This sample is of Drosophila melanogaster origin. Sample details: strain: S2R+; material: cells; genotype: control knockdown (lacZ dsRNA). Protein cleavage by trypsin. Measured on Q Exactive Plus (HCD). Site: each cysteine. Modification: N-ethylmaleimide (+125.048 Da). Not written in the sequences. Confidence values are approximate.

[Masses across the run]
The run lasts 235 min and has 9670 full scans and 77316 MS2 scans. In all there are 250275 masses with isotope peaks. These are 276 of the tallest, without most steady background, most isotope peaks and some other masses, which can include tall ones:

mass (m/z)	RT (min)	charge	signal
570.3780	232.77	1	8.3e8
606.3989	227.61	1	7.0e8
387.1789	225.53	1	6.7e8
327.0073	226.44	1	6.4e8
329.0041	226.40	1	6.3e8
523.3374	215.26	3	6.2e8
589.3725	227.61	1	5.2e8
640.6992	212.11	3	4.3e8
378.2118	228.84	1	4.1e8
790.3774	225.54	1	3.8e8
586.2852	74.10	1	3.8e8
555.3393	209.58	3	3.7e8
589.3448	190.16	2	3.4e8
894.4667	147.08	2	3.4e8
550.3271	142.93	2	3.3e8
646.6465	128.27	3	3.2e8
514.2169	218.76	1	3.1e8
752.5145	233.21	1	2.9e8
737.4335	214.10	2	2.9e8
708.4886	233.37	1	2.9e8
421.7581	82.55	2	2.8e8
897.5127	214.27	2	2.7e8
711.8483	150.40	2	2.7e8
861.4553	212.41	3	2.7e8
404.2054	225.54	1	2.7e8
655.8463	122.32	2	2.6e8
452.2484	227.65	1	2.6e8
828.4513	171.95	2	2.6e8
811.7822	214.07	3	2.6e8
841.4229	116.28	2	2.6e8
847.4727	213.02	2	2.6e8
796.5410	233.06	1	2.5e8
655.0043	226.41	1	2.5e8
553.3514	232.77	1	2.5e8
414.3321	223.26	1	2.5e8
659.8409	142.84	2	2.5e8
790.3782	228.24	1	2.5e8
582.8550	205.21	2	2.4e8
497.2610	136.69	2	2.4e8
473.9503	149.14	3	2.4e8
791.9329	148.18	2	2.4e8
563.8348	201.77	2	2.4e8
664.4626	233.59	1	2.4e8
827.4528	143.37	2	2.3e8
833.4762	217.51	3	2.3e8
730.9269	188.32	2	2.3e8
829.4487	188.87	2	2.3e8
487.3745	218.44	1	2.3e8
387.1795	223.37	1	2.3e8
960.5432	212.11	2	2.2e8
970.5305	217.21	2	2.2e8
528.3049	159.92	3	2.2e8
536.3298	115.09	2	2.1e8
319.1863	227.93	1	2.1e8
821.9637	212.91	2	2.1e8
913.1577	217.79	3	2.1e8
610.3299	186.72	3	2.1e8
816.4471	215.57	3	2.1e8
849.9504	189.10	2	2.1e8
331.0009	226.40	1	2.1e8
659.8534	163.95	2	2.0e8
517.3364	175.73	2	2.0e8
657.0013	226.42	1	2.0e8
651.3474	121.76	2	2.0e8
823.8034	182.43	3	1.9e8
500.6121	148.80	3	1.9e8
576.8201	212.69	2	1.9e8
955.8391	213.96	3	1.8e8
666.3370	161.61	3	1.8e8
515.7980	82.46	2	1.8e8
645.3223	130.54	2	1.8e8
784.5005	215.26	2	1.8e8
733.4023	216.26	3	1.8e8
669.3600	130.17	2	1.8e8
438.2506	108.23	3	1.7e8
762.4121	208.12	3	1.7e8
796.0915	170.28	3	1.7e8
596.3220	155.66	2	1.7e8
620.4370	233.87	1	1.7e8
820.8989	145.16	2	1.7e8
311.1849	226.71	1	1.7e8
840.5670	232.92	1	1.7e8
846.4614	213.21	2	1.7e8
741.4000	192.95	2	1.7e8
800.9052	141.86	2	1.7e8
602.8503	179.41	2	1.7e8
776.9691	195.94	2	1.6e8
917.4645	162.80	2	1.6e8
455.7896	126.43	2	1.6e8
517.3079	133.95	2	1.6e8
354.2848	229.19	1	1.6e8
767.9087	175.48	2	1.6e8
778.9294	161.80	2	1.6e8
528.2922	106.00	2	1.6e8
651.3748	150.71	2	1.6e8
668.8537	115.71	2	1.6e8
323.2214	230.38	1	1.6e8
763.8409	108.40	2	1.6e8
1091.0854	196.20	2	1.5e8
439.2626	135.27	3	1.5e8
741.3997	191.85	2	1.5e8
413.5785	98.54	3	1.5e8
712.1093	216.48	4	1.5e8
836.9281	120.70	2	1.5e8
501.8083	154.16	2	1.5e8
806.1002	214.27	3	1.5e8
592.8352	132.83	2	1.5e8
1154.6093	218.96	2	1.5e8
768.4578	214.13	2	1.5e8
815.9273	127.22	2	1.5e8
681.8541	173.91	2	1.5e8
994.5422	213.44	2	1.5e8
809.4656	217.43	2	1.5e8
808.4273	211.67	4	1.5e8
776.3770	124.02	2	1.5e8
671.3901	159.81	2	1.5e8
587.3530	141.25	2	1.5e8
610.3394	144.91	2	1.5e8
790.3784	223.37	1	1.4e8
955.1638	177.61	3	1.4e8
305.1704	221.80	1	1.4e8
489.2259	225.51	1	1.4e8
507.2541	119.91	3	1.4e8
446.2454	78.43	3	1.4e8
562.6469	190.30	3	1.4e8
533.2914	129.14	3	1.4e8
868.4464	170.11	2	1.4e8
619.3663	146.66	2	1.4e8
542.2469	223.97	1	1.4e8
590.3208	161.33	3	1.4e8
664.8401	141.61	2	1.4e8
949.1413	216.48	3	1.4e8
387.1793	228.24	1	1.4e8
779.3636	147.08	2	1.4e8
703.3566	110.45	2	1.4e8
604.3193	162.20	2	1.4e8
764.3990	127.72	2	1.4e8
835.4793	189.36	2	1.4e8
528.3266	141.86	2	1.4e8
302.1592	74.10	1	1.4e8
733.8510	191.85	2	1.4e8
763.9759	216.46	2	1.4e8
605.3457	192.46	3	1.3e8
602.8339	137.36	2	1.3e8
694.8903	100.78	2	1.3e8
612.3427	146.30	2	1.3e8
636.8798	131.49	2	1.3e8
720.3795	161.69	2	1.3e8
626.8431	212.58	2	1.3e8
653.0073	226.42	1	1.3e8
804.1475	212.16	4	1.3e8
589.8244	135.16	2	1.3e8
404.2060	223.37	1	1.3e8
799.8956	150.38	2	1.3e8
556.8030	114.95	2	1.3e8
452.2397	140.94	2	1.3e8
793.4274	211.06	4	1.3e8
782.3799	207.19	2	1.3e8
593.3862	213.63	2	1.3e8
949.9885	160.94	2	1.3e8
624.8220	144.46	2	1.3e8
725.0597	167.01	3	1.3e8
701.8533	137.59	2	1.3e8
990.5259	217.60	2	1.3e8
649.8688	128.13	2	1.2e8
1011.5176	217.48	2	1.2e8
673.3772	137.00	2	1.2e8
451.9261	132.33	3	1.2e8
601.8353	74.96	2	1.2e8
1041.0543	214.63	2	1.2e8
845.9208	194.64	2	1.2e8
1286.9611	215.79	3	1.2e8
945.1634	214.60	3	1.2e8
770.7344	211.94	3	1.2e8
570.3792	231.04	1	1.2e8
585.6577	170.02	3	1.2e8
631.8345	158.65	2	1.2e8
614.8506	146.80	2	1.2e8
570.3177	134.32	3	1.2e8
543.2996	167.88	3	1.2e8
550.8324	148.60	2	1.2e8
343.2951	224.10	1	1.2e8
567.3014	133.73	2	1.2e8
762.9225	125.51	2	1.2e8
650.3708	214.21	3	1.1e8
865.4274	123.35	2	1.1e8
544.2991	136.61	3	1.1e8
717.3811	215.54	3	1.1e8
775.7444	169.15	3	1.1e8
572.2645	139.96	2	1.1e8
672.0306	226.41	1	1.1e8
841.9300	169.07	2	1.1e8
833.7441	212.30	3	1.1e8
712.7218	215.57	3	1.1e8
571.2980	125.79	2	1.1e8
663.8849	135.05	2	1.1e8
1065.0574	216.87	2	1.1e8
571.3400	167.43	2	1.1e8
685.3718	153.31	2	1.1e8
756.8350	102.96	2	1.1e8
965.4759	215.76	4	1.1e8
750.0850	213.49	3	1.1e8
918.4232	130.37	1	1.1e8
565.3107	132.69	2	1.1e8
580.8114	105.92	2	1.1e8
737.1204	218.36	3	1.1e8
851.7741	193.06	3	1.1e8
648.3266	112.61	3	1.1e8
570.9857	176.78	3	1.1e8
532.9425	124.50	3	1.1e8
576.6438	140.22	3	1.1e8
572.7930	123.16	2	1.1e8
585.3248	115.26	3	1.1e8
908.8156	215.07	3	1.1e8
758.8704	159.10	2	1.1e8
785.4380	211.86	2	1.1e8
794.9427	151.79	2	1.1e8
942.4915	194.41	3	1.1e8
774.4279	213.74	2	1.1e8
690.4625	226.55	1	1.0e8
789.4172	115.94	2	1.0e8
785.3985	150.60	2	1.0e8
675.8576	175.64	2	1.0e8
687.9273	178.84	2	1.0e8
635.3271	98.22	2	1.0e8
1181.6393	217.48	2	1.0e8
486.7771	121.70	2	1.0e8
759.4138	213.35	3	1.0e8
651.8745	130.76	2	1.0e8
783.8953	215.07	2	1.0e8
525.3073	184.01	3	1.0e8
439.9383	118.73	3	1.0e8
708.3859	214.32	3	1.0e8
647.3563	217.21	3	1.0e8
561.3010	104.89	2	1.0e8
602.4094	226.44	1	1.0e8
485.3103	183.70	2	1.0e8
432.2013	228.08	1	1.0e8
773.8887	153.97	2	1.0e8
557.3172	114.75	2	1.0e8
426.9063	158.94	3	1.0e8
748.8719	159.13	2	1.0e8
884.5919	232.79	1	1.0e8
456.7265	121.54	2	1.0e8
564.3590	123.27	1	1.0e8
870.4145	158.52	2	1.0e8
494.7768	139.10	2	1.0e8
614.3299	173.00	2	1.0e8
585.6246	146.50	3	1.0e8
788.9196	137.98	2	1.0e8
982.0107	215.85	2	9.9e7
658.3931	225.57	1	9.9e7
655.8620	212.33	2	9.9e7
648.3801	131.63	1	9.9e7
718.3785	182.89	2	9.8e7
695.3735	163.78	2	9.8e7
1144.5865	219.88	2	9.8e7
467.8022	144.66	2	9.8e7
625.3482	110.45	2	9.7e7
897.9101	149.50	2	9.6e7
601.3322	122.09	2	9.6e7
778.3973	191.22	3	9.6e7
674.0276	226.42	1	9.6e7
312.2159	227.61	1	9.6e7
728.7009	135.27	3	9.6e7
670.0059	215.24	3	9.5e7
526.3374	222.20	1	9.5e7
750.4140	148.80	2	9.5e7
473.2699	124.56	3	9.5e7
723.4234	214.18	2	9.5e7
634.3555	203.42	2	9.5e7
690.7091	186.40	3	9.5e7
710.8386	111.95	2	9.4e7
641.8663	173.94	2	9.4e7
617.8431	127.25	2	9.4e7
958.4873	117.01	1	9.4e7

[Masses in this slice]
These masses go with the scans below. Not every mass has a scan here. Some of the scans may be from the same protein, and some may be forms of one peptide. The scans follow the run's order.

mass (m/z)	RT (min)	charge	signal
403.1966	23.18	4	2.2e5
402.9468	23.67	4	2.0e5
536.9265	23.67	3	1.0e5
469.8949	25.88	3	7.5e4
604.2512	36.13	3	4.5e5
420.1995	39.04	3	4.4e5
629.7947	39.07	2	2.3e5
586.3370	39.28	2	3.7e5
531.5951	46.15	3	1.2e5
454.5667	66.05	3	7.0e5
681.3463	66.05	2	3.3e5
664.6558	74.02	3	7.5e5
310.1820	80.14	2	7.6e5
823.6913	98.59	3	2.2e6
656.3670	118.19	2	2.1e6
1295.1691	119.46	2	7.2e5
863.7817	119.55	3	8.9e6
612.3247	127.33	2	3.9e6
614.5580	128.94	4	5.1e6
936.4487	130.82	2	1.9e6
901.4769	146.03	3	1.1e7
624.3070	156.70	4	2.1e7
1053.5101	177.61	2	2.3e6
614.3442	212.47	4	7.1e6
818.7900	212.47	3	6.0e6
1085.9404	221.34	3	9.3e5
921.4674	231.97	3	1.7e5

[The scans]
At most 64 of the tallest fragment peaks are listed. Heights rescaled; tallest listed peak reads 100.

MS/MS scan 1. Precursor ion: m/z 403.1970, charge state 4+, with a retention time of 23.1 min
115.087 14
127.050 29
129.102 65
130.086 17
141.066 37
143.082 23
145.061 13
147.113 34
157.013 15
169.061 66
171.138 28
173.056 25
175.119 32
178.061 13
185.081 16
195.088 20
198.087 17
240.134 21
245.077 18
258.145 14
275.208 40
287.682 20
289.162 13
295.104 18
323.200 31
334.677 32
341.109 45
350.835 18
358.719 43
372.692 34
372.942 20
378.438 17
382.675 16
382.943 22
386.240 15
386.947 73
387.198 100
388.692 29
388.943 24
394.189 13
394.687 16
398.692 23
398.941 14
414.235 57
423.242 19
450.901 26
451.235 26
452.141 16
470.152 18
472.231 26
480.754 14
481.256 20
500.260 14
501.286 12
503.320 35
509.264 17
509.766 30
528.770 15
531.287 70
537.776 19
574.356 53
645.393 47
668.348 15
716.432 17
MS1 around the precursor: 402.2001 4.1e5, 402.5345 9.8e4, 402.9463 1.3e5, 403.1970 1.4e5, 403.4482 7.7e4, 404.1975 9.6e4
Explained peaks: p-64^4 isotope = 387.20, p-64^4 = 386.95, y4 = 531.29, y5^2 = 334.68, y1 = 175.12, y12^4 = 388.69, y11^3 = 472.23, y12^4 isotope = 388.94, p-17^4 = 398.69, b2 = 195.09, y5 = 668.35, p-17^4 isotope = 398.94, y2 = 289.16
Call: GHRENSM[+15.9949]IHELNR at M+1
Reliability: 40%
Protein: DSec61alpha (Sec61alpha, Q8STG9), if the peptide is right

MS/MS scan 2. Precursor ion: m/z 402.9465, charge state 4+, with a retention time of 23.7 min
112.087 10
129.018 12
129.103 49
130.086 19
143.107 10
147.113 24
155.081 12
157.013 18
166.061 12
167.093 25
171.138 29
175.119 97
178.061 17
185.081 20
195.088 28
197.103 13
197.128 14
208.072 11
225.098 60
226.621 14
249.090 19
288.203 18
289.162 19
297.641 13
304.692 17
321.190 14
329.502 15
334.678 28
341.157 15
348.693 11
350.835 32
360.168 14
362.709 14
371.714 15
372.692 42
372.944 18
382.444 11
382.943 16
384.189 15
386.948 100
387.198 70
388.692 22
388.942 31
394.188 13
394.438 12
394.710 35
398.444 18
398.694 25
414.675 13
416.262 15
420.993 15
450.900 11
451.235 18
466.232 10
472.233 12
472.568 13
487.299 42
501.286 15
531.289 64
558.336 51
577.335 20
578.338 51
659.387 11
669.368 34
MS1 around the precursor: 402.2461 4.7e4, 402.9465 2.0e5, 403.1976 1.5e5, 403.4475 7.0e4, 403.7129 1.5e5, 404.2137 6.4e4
Explained peaks: p-64^4 = 386.95, y1 = 175.12, p-64^4 isotope = 387.20, y4 = 531.29, y12^4 isotope = 388.94, y5^2 = 334.68, b2 = 195.09, p-17^4 = 398.69, a2 = 167.09, y12^4 = 388.69, y2 = 289.16, p-18^4 = 398.44, b6^2 = 341.16, b9^3 = 360.17, y11^3 isotope = 472.57, b5^2 = 297.64, b7^2 = 414.68, y11^3 = 472.23, imm R-17 = 112.09
Call: GHRENSM[+15.9949]IHELNR
Reliability: 99%
Protein: DSec61alpha (Sec61alpha, Q8STG9)

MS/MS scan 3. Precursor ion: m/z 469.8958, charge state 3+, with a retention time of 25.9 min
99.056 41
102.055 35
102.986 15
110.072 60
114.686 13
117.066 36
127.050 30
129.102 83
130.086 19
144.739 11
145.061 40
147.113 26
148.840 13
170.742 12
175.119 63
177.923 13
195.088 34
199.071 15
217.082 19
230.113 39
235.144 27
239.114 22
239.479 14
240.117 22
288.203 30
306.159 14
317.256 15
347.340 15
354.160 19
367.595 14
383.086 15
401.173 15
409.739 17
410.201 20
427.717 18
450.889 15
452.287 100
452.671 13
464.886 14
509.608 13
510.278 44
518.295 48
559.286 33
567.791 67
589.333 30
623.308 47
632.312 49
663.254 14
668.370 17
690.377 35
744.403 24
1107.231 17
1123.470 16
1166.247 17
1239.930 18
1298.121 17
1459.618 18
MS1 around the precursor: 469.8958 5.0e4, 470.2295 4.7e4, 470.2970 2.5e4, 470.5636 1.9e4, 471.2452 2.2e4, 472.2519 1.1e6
Explained peaks: y10^2 = 567.79, y1 = 175.12, y11^2 = 632.31, y4 = 518.30, y11-18^2 = 623.31, y9^2 = 510.28, b2 = 145.06, a2 = 117.07, imm E = 102.06, y6 = 690.38, y5 = 589.33, b2-18 = 127.05, y2 = 288.20, y7^2 = 409.74, y12^3 = 450.89, b8-18^2 = 401.17
Call: GSEDSNKTATEIR
Reliability: 99%
Protein: LP21121p (dmCG15098, Q4QQB9)

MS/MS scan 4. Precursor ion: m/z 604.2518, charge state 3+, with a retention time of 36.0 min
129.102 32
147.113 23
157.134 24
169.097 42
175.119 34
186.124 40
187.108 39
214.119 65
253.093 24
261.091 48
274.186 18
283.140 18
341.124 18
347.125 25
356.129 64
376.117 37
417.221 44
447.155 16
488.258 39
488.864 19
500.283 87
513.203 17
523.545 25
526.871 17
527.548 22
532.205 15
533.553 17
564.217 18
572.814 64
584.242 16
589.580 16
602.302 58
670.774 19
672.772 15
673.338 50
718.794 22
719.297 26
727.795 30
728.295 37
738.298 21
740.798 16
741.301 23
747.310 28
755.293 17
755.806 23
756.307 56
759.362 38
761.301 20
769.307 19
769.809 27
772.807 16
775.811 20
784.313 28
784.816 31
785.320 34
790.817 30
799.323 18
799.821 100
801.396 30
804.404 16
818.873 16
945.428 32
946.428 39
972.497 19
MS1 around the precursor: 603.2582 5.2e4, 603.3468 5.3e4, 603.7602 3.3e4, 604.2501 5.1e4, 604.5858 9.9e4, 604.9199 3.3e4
Explained peaks: nothing assigned
Call: none found

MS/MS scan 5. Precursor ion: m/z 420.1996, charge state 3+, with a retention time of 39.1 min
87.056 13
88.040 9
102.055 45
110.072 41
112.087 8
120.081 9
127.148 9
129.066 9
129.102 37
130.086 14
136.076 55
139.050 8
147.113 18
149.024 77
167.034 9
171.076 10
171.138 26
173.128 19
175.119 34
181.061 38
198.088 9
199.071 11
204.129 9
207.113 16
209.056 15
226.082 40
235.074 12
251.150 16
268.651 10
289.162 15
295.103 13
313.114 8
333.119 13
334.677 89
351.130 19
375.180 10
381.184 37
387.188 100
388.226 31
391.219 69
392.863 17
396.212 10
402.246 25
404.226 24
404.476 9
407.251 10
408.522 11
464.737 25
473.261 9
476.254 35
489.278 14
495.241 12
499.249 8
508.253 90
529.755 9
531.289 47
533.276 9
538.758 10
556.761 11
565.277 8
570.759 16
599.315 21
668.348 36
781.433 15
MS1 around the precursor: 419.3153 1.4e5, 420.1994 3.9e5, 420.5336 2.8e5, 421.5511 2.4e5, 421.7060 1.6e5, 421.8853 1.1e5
Relative to scan 2, the neutral mass is about 350.18 Da lighter. The peaks in common include scan 2's y1, y2, y4 and y5^2.
Explained peaks: y8^2 = 508.25, y5^2 = 334.68, y6^2 = 391.22, y4 = 531.29, a1 = 102.06, imm H = 110.07, b2-18 = 226.08, y5 = 668.35, y8-64^2 = 476.25, y1 = 175.12, y3 = 402.25, y7^2 = 464.74, internal IH = 251.15, y6 = 781.43, y2 = 289.16, imm N = 87.06, internal SM[+15.9949] = 235.07, y9-17^2 = 556.76, y9-64^2 = 533.28, b3-18 = 313.11, imm R-17 = 112.09, y9^2 = 565.28, y8-18^2 = 499.25
Call: ENSM[+15.9949]IHELNR
Reliability: 99%
Protein: DSec61alpha (Sec61alpha, Q8STG9)

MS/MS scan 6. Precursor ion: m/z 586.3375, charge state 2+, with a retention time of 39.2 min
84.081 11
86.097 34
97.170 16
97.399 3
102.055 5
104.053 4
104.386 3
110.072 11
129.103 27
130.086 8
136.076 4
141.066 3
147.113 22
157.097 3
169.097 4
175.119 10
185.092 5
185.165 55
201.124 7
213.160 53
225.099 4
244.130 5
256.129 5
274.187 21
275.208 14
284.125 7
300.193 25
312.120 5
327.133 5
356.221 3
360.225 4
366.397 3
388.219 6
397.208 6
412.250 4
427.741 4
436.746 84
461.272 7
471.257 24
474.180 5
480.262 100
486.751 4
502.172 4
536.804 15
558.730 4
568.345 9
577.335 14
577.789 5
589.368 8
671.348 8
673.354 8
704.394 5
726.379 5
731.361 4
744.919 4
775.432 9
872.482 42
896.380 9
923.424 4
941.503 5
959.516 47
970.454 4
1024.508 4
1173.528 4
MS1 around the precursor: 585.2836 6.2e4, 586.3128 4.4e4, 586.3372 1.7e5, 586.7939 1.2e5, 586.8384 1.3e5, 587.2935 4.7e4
Explained peaks: nothing assigned
Call: unassigned

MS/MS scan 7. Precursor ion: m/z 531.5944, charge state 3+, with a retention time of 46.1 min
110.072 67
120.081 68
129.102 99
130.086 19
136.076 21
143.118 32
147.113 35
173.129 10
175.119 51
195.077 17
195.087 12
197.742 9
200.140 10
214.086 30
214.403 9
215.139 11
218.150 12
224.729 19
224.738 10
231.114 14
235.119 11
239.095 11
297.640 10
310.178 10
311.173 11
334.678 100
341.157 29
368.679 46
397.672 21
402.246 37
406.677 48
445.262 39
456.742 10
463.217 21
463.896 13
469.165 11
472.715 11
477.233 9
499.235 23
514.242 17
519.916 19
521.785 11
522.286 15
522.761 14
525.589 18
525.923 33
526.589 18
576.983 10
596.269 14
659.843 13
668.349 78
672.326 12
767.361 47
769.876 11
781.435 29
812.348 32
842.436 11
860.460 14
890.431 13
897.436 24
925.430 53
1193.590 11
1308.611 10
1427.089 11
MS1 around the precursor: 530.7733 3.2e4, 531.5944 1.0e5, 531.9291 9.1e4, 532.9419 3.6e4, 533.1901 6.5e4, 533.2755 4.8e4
Relative to scan 2, the neutral mass is about 16.00 Da lighter. The peaks in common include scan 2's b2, b5^2, b6^2, y1 and y5^2. Shifted by that mass, divided by the ion's charge: that scan's b7^2 to 406.68.
Explained peaks: y5^2 = 334.68, y5 = 668.35, imm H = 110.07, b8 = 925.43, y1 = 175.12, b7^2 = 406.68, y3 = 402.25, p-17^3 = 525.92, b7 = 812.35, y6 = 781.44, b6^2 = 341.16, a8 = 897.44, b7-18^2 = 397.67, b8^2 = 463.22, p-18^3 = 525.59, b10^2 = 596.27, b2 = 195.09, y7^2 = 456.74, b5^2 = 297.64
Call: GHRENSMIHELNR
Reliability: 99%
Protein: DSec61alpha (Sec61alpha, Q8STG9)

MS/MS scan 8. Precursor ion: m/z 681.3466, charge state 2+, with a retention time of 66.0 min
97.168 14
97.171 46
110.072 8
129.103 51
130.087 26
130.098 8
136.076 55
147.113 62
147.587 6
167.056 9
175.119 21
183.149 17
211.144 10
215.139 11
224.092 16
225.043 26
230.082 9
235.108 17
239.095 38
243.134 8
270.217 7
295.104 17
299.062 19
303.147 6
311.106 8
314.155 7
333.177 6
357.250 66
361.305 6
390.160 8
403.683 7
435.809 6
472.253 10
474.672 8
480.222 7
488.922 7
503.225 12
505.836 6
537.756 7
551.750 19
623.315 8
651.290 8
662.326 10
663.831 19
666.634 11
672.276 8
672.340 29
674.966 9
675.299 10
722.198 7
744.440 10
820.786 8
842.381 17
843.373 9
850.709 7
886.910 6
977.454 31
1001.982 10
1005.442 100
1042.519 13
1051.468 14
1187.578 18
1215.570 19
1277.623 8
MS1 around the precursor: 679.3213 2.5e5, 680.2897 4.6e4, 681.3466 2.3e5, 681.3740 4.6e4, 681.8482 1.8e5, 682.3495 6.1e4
Explained peaks: b8 = 1005.44, y3 = 357.25, y1 = 147.11, imm Y = 136.08, y1-18 = 129.10, a8 = 977.45, p-18^2 = 672.34, y1-17 = 130.09, b9^2 = 551.75, b10 = 1215.57, a10 = 1187.58, b7 = 842.38, y9 = 1042.52, b8^2 = 503.23, b5-17 = 651.29, b2-17 = 303.15
Call: YRGQYSSYPIK
Reliability: 95%
Protein: DSec61alpha (Sec61alpha, Q8STG9)

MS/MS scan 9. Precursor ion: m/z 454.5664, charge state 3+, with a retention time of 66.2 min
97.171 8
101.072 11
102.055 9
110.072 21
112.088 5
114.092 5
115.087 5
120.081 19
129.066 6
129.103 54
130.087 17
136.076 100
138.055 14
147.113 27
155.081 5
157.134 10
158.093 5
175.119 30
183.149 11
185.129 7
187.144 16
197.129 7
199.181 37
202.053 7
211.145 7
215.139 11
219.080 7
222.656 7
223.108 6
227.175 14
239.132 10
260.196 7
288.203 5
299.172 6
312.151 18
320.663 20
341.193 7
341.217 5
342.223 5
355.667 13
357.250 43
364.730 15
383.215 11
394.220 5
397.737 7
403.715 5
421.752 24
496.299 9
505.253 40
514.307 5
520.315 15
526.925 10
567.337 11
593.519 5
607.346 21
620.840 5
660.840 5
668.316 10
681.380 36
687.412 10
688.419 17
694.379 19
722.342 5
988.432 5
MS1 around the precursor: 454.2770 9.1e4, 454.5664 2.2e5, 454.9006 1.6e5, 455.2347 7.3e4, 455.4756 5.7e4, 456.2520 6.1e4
Explained peaks: imm Y = 136.08, y1-18 = 129.10, y3 = 357.25, b4 = 505.25, y1 = 147.11, y5 = 607.35, y6 = 694.38, y1-17 = 130.09, y4 = 520.32, imm Q = 101.07, b5 = 668.32, y2 = 260.20, imm R-17 = 112.09
Call: YRGQYSSYPIK
Reliability: 99%
Protein: DSec61alpha (Sec61alpha, Q8STG9)

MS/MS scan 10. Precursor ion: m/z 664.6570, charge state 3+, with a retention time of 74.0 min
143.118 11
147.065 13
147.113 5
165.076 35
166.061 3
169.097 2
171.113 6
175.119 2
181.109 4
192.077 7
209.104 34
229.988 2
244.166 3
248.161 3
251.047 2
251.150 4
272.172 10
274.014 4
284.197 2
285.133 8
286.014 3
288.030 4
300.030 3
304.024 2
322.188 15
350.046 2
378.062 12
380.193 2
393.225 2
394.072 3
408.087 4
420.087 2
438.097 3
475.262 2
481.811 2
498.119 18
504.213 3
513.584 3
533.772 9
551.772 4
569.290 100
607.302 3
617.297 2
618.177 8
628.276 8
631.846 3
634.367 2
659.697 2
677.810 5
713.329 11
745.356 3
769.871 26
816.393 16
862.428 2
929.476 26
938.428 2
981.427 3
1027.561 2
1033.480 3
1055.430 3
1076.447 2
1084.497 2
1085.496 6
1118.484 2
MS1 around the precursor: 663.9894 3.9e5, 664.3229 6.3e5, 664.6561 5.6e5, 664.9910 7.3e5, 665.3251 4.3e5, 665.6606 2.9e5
Explained peaks: nothing assigned
Call: none found

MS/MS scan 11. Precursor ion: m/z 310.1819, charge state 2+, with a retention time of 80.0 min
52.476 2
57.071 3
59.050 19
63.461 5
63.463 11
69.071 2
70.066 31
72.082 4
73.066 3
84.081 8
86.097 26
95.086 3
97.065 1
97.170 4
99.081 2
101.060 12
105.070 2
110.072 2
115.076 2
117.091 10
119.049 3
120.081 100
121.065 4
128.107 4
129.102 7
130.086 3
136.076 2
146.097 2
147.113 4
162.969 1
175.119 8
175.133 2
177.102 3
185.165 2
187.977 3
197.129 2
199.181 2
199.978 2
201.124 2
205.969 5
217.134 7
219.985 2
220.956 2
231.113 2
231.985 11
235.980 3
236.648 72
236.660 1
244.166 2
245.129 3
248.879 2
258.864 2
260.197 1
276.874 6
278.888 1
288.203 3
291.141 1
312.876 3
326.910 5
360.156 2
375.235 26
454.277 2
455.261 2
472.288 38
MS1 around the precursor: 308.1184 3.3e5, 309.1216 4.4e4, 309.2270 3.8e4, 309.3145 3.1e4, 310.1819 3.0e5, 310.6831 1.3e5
Explained peaks: nothing assigned
Call: no peptide assigned

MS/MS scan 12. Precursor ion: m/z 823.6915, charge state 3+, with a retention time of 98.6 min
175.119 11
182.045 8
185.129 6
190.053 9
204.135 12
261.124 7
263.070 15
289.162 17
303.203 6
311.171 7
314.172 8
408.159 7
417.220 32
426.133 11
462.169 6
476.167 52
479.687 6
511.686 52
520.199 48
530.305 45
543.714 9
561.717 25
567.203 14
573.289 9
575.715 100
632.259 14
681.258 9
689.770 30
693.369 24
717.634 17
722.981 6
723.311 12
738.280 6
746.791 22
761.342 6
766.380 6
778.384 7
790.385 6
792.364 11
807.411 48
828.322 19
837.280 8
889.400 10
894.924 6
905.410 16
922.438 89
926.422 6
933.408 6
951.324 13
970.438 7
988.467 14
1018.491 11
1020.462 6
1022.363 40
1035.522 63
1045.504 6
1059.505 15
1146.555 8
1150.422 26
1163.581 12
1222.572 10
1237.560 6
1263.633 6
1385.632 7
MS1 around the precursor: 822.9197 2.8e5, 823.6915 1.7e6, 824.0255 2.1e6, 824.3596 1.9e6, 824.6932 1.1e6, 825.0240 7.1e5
Explained peaks: nothing assigned
Call: no peptide assigned

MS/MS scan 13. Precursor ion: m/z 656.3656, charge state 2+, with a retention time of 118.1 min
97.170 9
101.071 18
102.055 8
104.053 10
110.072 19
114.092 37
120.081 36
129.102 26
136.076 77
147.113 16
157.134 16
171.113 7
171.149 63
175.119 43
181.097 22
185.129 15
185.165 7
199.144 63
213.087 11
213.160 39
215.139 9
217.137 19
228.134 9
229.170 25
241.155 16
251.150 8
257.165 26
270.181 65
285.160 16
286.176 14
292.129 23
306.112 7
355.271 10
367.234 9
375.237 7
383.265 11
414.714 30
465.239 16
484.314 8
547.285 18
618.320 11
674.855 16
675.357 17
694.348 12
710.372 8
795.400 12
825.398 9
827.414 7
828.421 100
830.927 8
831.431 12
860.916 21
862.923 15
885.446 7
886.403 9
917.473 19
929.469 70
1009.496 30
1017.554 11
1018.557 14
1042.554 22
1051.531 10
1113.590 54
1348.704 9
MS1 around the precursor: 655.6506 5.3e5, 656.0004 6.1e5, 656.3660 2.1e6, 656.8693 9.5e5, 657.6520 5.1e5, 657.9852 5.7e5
Explained peaks: y7 = 828.42, y8 = 929.47, b3 = 270.18, a2 = 171.15, b2 = 199.14, y10 = 1113.59, y1 = 175.12, y7^2 = 414.71, y9 = 1042.55, imm Q = 101.07, y8^2 = 465.24, internal AIT = 286.18, b4 = 383.27, a4 = 355.27, imm E = 102.06, b5 = 484.31
Call: VVAITPQEIADR
Reliability: 90%
Protein: FI22004p1 (cg7879, Q9W0D6)

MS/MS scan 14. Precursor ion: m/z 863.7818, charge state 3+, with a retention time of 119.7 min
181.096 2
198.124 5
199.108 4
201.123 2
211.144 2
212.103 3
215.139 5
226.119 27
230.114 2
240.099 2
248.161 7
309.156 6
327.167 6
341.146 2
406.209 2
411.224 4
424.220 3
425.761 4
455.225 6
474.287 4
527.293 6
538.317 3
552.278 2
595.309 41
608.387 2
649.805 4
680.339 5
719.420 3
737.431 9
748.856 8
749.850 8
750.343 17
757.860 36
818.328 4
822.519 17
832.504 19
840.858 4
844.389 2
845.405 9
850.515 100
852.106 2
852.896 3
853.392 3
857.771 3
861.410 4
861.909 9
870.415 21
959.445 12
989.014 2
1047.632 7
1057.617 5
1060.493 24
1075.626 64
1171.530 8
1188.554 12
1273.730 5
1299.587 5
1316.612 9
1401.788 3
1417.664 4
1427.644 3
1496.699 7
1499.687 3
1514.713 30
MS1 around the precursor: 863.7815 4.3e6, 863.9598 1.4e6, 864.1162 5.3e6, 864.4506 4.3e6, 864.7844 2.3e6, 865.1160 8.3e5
Explained peaks: b7 = 850.52, b9 = 1075.63, y5 = 595.31, y13^2 = 757.86, y13 = 1514.71, internal PQ = 226.12, y9 = 1060.49, y15^2 = 870.42, b7-18 = 832.50, a7 = 822.52, y10 = 1188.55, y8 = 959.45, y7 = 845.41, b6 = 737.43, y15-17^2 = 861.91, y11 = 1316.61, y13-18^2 = 748.86, y10-17 = 1171.53, a9 = 1047.63, y2 = 248.16, y13-18 = 1496.70, internal QPT = 327.17, internal QPTQ = 455.23, b4 = 527.29, internal QPT-18 = 309.16, internal PQ-28 = 198.12, b9-18 = 1057.62, y11-17 = 1299.59, a2 = 215.14, internal PQPTQQ = 680.34, b11 = 1273.73, y11-18^2 = 649.81, y12 = 1417.66, y15-18^2 = 861.41, internal PT = 199.11, b7^2 = 425.76, y3 = 411.22, b8^2 = 474.29, p-18^3 = 857.77, b12 = 1401.79, b9^2 = 538.32, b6-18 = 719.42, internal PQPT = 424.22, internal TQ-18 = 212.10, b17-18^2 = 989.01, internal PQPTQ = 552.28, internal PL = 211.14, internal TQ = 230.11, internal PT-18 = 181.10
Call: EIQRPLIPQPTQQTNSYPSYTK
Reliability: 99%
Protein: LP21121p (dmCG15098, Q4QQB9)

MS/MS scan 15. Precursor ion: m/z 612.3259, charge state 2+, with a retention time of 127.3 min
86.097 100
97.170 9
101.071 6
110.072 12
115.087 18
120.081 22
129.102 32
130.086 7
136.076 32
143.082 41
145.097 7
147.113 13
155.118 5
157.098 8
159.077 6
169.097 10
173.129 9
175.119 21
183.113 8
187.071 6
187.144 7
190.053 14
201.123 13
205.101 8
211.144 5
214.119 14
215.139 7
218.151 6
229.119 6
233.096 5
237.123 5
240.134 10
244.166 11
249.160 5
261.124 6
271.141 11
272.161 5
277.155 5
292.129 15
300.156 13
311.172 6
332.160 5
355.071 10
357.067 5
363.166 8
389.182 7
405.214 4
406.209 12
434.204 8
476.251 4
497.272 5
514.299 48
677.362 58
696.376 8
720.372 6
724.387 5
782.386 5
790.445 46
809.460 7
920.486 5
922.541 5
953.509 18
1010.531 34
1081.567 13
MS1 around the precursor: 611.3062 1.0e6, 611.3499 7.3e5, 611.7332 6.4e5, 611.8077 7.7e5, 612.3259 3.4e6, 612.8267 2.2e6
Explained peaks: imm L/I = 86.10, y5 = 677.36, y4 = 514.30, y6 = 790.45, b2 = 143.08, y8 = 1010.53, imm Y = 136.08, y1 = 175.12, y7 = 953.51, a2 = 115.09, internal AGY = 292.13, b3 = 214.12, y9 = 1081.57, a5 = 406.21, b4 = 271.14, internal AAGY = 363.17, b5 = 434.20, internal YP = 261.12, internal YL = 277.16, internal PL = 211.14, y4-17 = 497.27, internal YL-28 = 249.16, b9 = 920.49, internal AGYL = 405.21
Call: AAAGYLYPLER
Reliability: 99%
Protein: FACT complex subunit Ssrp1 (Ssrp, Q05344)

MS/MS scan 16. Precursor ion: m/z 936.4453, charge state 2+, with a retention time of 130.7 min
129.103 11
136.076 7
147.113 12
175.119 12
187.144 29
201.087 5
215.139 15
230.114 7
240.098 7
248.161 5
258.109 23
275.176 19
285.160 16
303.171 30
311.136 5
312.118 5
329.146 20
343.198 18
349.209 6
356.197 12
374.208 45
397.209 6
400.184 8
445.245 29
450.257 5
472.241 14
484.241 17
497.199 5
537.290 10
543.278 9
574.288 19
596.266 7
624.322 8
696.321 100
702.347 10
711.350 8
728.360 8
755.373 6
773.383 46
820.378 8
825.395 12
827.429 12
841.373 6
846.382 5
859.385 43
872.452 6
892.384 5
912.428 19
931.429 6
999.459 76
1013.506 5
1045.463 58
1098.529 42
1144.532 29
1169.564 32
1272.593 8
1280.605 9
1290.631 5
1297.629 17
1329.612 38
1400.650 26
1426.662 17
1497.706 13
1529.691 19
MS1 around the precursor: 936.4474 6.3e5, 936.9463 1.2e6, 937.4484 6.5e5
Explained peaks: nothing assigned
Call: unidentified

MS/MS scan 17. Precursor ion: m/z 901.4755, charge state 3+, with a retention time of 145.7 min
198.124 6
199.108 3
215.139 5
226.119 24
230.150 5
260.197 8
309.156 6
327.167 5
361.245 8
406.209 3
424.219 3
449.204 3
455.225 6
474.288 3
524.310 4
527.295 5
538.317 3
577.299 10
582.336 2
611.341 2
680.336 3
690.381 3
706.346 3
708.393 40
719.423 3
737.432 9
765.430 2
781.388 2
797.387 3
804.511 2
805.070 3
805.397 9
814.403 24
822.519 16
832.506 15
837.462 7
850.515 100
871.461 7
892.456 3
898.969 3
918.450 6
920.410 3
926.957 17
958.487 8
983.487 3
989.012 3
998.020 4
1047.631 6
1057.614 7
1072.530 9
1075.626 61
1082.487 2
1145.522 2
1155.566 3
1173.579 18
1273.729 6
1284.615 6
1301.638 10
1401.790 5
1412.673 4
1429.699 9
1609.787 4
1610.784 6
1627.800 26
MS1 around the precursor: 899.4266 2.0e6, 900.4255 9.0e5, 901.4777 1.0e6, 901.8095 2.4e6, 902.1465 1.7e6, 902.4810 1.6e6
Compared with scan 14, this peptide measures about 113.08 Da heavier. Shared peaks include that scan's b4, b6, b7, b8^2, b9, b9^2, b11 and b12. Moved by the same mass: scan 14's y2 to 361.25 (y3 here), y3 to 524.31 (y4 here), y5 to 708.39 (y6 here), y7 to 958.49 (y8 here), y8 to 1072.53 (y9 here).
Explained peaks: b7 = 850.52, b9 = 1075.63, y6 = 708.39, y14 = 1627.80, internal PQ = 226.12, y14^2 = 814.40, y10 = 1173.58, y16^2 = 926.96, a7 = 822.52, b7-18 = 832.51, y11 = 1301.64, internal PSYTK = 577.30, y9 = 1072.53, y14-18^2 = 805.40, y12 = 1429.70, b6 = 737.43, y3 = 361.25, y2 = 260.20, y8 = 958.49, b9-18 = 1057.61, y7 = 871.46, a9 = 1047.63, internal QPTQ = 455.23, internal PQ-28 = 198.12, y11-17 = 1284.62, internal QPT-18 = 309.16, b11 = 1273.73, y16-17^2 = 918.45, y14-17 = 1610.78, b4 = 527.30, internal TK = 230.15, b12 = 1401.79, internal QPT = 327.17, a2 = 215.14, y12-17 = 1412.67, y14-18 = 1609.79, y4 = 524.31, b17^2 = 998.02, internal PSYT = 449.20, b8^2 = 474.29, internal PQPTQQ = 680.34, internal PQPT = 424.22, b9^2 = 538.32, y12-18^2 = 706.35, internal PT = 199.11, b6-18 = 719.42, y10-18 = 1155.57, b17-18^2 = 989.01, y6-18 = 690.38, y5 = 611.34, b13^2 = 765.43
Call: EIQRPLIPQPTQQTNSYPSYTKI
Reliability: 99%
Protein: LP21121p (dmCG15098, Q4QQB9)

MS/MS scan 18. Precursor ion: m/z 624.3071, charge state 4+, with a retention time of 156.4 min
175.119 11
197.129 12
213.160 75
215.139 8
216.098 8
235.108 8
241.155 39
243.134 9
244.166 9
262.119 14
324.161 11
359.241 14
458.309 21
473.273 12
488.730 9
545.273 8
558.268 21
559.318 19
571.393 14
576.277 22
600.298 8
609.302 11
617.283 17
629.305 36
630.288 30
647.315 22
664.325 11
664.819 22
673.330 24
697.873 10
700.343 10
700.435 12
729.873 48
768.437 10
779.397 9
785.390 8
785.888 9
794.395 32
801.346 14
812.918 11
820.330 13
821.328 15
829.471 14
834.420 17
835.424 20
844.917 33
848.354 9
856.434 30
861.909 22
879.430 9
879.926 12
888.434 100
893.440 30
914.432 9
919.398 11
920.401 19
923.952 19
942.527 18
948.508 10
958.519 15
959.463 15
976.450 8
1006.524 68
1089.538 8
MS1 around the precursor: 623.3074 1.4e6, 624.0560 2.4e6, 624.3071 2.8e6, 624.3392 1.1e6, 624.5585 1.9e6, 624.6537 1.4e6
Explained peaks: nothing assigned
Call: no reliable match
Several fragments fit a peptide of similar m/z: QSVFNAASTELQQLKDM[+15.9949]SSHQK (4+), giving b2 = 216.10, b5 = 576.28, b6 = 647.32, y7 = 848.35, y8 = 976.45, y9 = 1089.54

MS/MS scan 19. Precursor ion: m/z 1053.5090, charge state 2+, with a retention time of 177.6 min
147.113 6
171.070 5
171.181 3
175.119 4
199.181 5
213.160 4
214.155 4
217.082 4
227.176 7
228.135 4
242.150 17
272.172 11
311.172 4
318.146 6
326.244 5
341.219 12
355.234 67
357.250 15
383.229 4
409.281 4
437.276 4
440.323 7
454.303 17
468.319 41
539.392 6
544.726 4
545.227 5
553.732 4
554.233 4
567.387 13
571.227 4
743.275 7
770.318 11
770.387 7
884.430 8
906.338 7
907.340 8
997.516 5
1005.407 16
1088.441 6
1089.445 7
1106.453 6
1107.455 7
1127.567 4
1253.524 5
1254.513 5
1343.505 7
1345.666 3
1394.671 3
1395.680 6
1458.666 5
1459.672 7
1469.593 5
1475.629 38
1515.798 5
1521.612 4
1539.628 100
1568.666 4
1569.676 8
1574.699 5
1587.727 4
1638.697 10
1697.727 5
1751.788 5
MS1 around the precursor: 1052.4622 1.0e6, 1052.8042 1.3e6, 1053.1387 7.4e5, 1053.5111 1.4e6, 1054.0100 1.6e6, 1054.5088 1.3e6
Explained peaks: y13 = 1539.63, b3 = 355.23, b4 = 468.32, y13-64 = 1475.63, internal IQ = 242.15, internal IQIV = 454.30, b5 = 567.39, internal QIV = 341.22, y13^2 = 770.32, y14 = 1638.70, y11 = 1343.51, y9-64 = 1107.46, b2 = 227.18, a4 = 440.32, a5 = 539.39, a2 = 199.18, y14-64 = 1574.70, y15 = 1751.79, internal IQ-28 = 214.16, y13-18 = 1521.61, internal IV = 213.16, y1 = 175.12, internal IVPV = 409.28
Call: LIQIVPVGDDEFEM[+15.9949]AEER
Reliability: 90%
Protein: FI22004p1 (cg7879, Q9W0D6)
Likely co-fragmented peptide: HGFNDGDYVTFSEVQGM[+15.9949]QELNGCQPLK (3+), giving y1 = 147.11, y3 = 357.25, b5 = 571.23, b7 = 743.28, y6 = 770.39, y7 = 884.43, b8 = 906.34, y8 = 997.52, b9 = 1005.41, b10 = 1106.45, b11 = 1253.52, y12 = 1458.67, b13 = 1469.59, b14 = 1568.67

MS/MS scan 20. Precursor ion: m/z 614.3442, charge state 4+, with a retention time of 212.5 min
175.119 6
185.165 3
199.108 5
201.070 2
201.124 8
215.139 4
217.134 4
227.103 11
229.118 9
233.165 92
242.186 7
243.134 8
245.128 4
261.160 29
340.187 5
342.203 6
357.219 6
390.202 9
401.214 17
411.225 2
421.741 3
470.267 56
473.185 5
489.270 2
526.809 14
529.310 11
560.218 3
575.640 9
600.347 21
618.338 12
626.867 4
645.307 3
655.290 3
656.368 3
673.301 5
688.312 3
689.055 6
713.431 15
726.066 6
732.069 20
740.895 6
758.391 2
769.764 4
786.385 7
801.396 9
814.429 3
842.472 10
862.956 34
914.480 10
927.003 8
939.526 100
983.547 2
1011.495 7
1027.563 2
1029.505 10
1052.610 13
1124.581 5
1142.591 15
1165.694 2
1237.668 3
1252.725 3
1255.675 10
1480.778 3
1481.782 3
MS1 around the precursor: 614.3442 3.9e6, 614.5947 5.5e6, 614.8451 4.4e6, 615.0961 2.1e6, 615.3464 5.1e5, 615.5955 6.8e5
Explained peaks: y8 = 939.53, a2 = 233.17, y8^2 = 470.27, y14^2 = 862.96, b2 = 261.16, y5 = 600.35, y18^3 = 732.07, y3 = 401.21, y6 = 713.43, y9^2 = 526.81, y9 = 1052.61, y15^3 = 618.34, internal PE = 227.10, y4 = 529.31, y7 = 842.47, internal EV = 229.12, b3 = 390.20, y14^3 = 575.64, internal SI = 201.12, y15^2 = 927.00, internal LE = 243.13, internal IK = 242.19, internal PFCSIL = 786.39, internal LEV = 342.20, y1 = 175.12, y6^2 = 357.22, y17^3 = 689.06, y12^2 = 740.90, internal LPE = 340.19, internal PFCSI = 673.30, internal PFC = 473.19, internal PE-28 = 199.11, internal PF-28 = 217.13, internal LE-28 = 215.14, y11^2 = 626.87, internal PF = 245.13, y19^3 = 769.76, internal PFCS = 560.22, y7^2 = 421.74, y12 isotope = 1481.78, y12 = 1480.78, y11 = 1252.73, y13^2 = 814.43, y16^2 = 983.55, internal PEIA = 411.23, y10 = 1165.69, b4 = 489.27
Call: FLEVIKPFCSILPEIAKPER
Reliability: 99%
Protein: DSec61alpha (Sec61alpha, Q8STG9)

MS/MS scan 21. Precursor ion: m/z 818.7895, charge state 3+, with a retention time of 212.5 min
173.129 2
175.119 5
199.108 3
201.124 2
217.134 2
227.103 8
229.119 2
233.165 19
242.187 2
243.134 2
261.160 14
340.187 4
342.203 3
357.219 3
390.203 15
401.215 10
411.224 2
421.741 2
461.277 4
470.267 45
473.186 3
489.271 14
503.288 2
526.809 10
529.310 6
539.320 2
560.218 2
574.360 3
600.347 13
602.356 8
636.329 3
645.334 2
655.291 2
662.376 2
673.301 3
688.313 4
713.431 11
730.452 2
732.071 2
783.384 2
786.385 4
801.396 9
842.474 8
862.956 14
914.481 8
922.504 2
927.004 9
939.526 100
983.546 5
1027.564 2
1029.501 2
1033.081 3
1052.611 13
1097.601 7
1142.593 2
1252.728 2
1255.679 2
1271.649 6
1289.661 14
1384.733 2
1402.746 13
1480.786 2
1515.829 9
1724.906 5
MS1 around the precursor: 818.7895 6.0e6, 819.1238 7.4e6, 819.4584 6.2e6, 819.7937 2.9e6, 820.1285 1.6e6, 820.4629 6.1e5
The same neutral mass as scan 20, in a different charge state and at about the same time. Shared peaks include that scan's y9, y9^2, y11, y12, y14^2, y15^2, y16^2 and y18^3.
Explained peaks: y8 = 939.53, y8^2 = 470.27, a2 = 233.17, b3 = 390.20, b2 = 261.16, b10 = 1289.66, y14^2 = 862.96, b4 = 489.27, y5 = 600.35, b11 = 1402.75, y9 = 1052.61, y6 = 713.43, y3 = 401.22, y9^2 = 526.81, b12 = 1515.83, y15^2 = 927.00, internal PE = 227.10, b5 = 602.36, y7 = 842.47, y18^2 = 1097.60, b10-18 = 1271.65, y4 = 529.31, y14 = 1724.91, y1 = 175.12, y16^2 = 983.55, internal LPE = 340.19, internal PFCSIL = 786.39, a4 = 461.28, internal LEV = 342.20, y6^2 = 357.22, internal PE-28 = 199.11, b10-18^2 = 636.33, a5 = 574.36, internal PFCSI = 673.30, y17^2 = 1033.08, internal PFC = 473.19, internal IK = 242.19, internal EV = 229.12, y11 = 1252.73, internal SI = 201.12, internal PEIA = 411.22, internal LE = 243.13, y7^2 = 421.74, y18^3 = 732.07, internal PFCS = 560.22, b6 = 730.45, y8-17 = 922.50, b11-18 = 1384.73, internal SI-28 = 173.13, b10^2 = 645.33, y12 = 1480.79, internal PEIAK = 539.32
Call: FLEVIKPFCSILPEIAKPER
Reliability: 99%
Protein: DSec61alpha (Sec61alpha, Q8STG9)

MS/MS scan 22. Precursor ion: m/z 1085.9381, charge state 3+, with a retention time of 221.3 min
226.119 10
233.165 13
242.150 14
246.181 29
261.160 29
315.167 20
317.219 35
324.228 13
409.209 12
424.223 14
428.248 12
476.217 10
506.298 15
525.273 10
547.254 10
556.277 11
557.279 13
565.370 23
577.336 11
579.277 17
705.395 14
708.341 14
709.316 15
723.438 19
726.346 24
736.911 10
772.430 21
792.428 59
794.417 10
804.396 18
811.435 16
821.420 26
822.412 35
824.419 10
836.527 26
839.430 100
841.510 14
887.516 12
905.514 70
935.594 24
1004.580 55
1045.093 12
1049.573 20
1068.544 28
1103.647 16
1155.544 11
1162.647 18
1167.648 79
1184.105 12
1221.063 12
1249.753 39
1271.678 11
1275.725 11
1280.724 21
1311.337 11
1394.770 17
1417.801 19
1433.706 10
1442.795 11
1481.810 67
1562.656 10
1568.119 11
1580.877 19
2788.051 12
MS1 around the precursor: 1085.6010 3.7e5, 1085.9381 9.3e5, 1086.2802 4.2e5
Explained peaks: b7 = 839.43, y10 = 1167.65, y8 = 905.51, y13 = 1481.81, y7 = 792.43, y9 = 1004.58, b7-17 = 822.41, y3 = 317.22, y2 = 246.18, b2 = 261.16, b7-18 = 821.42, b6 = 726.35, internal PIILQ = 565.37, y11 = 1280.72, internal SNI = 315.17, b9 = 1049.57, y13-64 = 1417.80, y14 = 1580.88, b10 = 1162.65, y12 = 1394.77, y10-64 = 1103.65, a7 = 811.44, b6-17 = 709.32, internal LQ = 242.15, y6 = 705.40, b3 = 424.22, b6-18 = 708.34, y8-64 = 841.51, a2 = 233.17, internal IPI = 324.23, y8-18 = 887.52, internal VISQ = 428.25, b11 = 1275.73, y5 = 577.34, internal ISQM[+15.9949] = 476.22, b4 = 525.27
Call: LFYTSNIPIILQSALVSNLYVISQM[+15.9949]LAVK at M+1
Reliability: 65%
Alternatives: LFYTSNIPIILQ[+0.9840]SALVSNLYVISQM[+15.9949]LAVK - 35%
Protein: DSec61alpha (Sec61alpha, Q8STG9)

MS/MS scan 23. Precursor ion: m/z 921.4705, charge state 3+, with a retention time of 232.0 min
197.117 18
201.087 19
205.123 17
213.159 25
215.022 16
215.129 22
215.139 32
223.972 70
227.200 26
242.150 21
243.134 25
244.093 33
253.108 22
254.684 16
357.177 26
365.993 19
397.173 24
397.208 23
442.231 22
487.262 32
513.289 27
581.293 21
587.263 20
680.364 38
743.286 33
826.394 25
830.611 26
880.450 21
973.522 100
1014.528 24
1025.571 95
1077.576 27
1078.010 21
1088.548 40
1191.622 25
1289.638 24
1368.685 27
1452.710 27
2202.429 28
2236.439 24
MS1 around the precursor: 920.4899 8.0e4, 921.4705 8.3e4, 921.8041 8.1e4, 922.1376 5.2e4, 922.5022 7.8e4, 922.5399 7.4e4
Explained peaks: nothing assigned
Call: not identified

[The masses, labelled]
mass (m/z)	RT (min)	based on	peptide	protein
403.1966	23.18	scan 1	GHRENSM[+15.9949]IHELNR at M+1 (only a guess)	Sec61alpha, if the peptide is right
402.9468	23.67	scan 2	GHRENSM[+15.9949]IHELNR	Sec61alpha
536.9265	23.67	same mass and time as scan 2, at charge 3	GHRENSM[+15.9949]IHELNR	Sec61alpha
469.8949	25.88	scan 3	GSEDSNKTATEIR	LP21121p (Q4QQB9)
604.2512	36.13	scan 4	unlabelled	-
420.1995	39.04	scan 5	ENSM[+15.9949]IHELNR	Sec61alpha
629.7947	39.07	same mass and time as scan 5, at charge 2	ENSM[+15.9949]IHELNR	Sec61alpha
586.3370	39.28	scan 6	unlabelled	-
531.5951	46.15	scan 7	GHRENSMIHELNR	Sec61alpha
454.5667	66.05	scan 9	YRGQYSSYPIK	Sec61alpha
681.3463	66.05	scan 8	YRGQYSSYPIK	Sec61alpha
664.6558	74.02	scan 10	unlabelled	-
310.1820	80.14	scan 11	unlabelled	-
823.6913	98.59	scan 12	unlabelled	-
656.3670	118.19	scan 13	VVAITPQEIADR	FI22004p1 (Q9W0D6)
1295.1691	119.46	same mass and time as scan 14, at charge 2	EIQRPLIPQPTQQTNSYPSYTK	LP21121p (Q4QQB9)
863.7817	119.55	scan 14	EIQRPLIPQPTQQTNSYPSYTK	LP21121p (Q4QQB9)
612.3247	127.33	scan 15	AAAGYLYPLER	Ssrp
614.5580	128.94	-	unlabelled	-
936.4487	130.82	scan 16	unlabelled	-
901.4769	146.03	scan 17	EIQRPLIPQPTQQTNSYPSYTKI	LP21121p (Q4QQB9)
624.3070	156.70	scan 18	unlabelled	-
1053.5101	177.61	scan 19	LIQIVPVGDDEFEM[+15.9949]AEER	FI22004p1 (Q9W0D6)
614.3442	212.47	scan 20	FLEVIKPFCSILPEIAKPER	Sec61alpha
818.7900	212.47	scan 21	FLEVIKPFCSILPEIAKPER	Sec61alpha
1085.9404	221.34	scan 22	LFYTSNIPIILQSALVSNLYVISQM[+15.9949]LAVK at M+1 (uncertain)	Sec61alpha
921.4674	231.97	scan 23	unlabelled	-

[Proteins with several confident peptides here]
- Scans 2, 5, 7, 8, 9, 20, 21 and 22: 5 peptides of DSec61alpha (Sec61alpha, Q8STG9). These scans cover residues 5-24, 272-311 and 403-415 of its 476 residues. Scan 1 may belong here too.
- Scans 3, 14 and 17: 3 peptides of LP21121p (dmCG15098, Q4QQB9). These scans cover residues 49-61 and 164-186 of its 186 residues.
- Scans 13 and 19: 2 peptides of FI22004p1 (cg7879, Q9W0D6). These scans cover residues 422-439 and 773-784 of its 985 residues.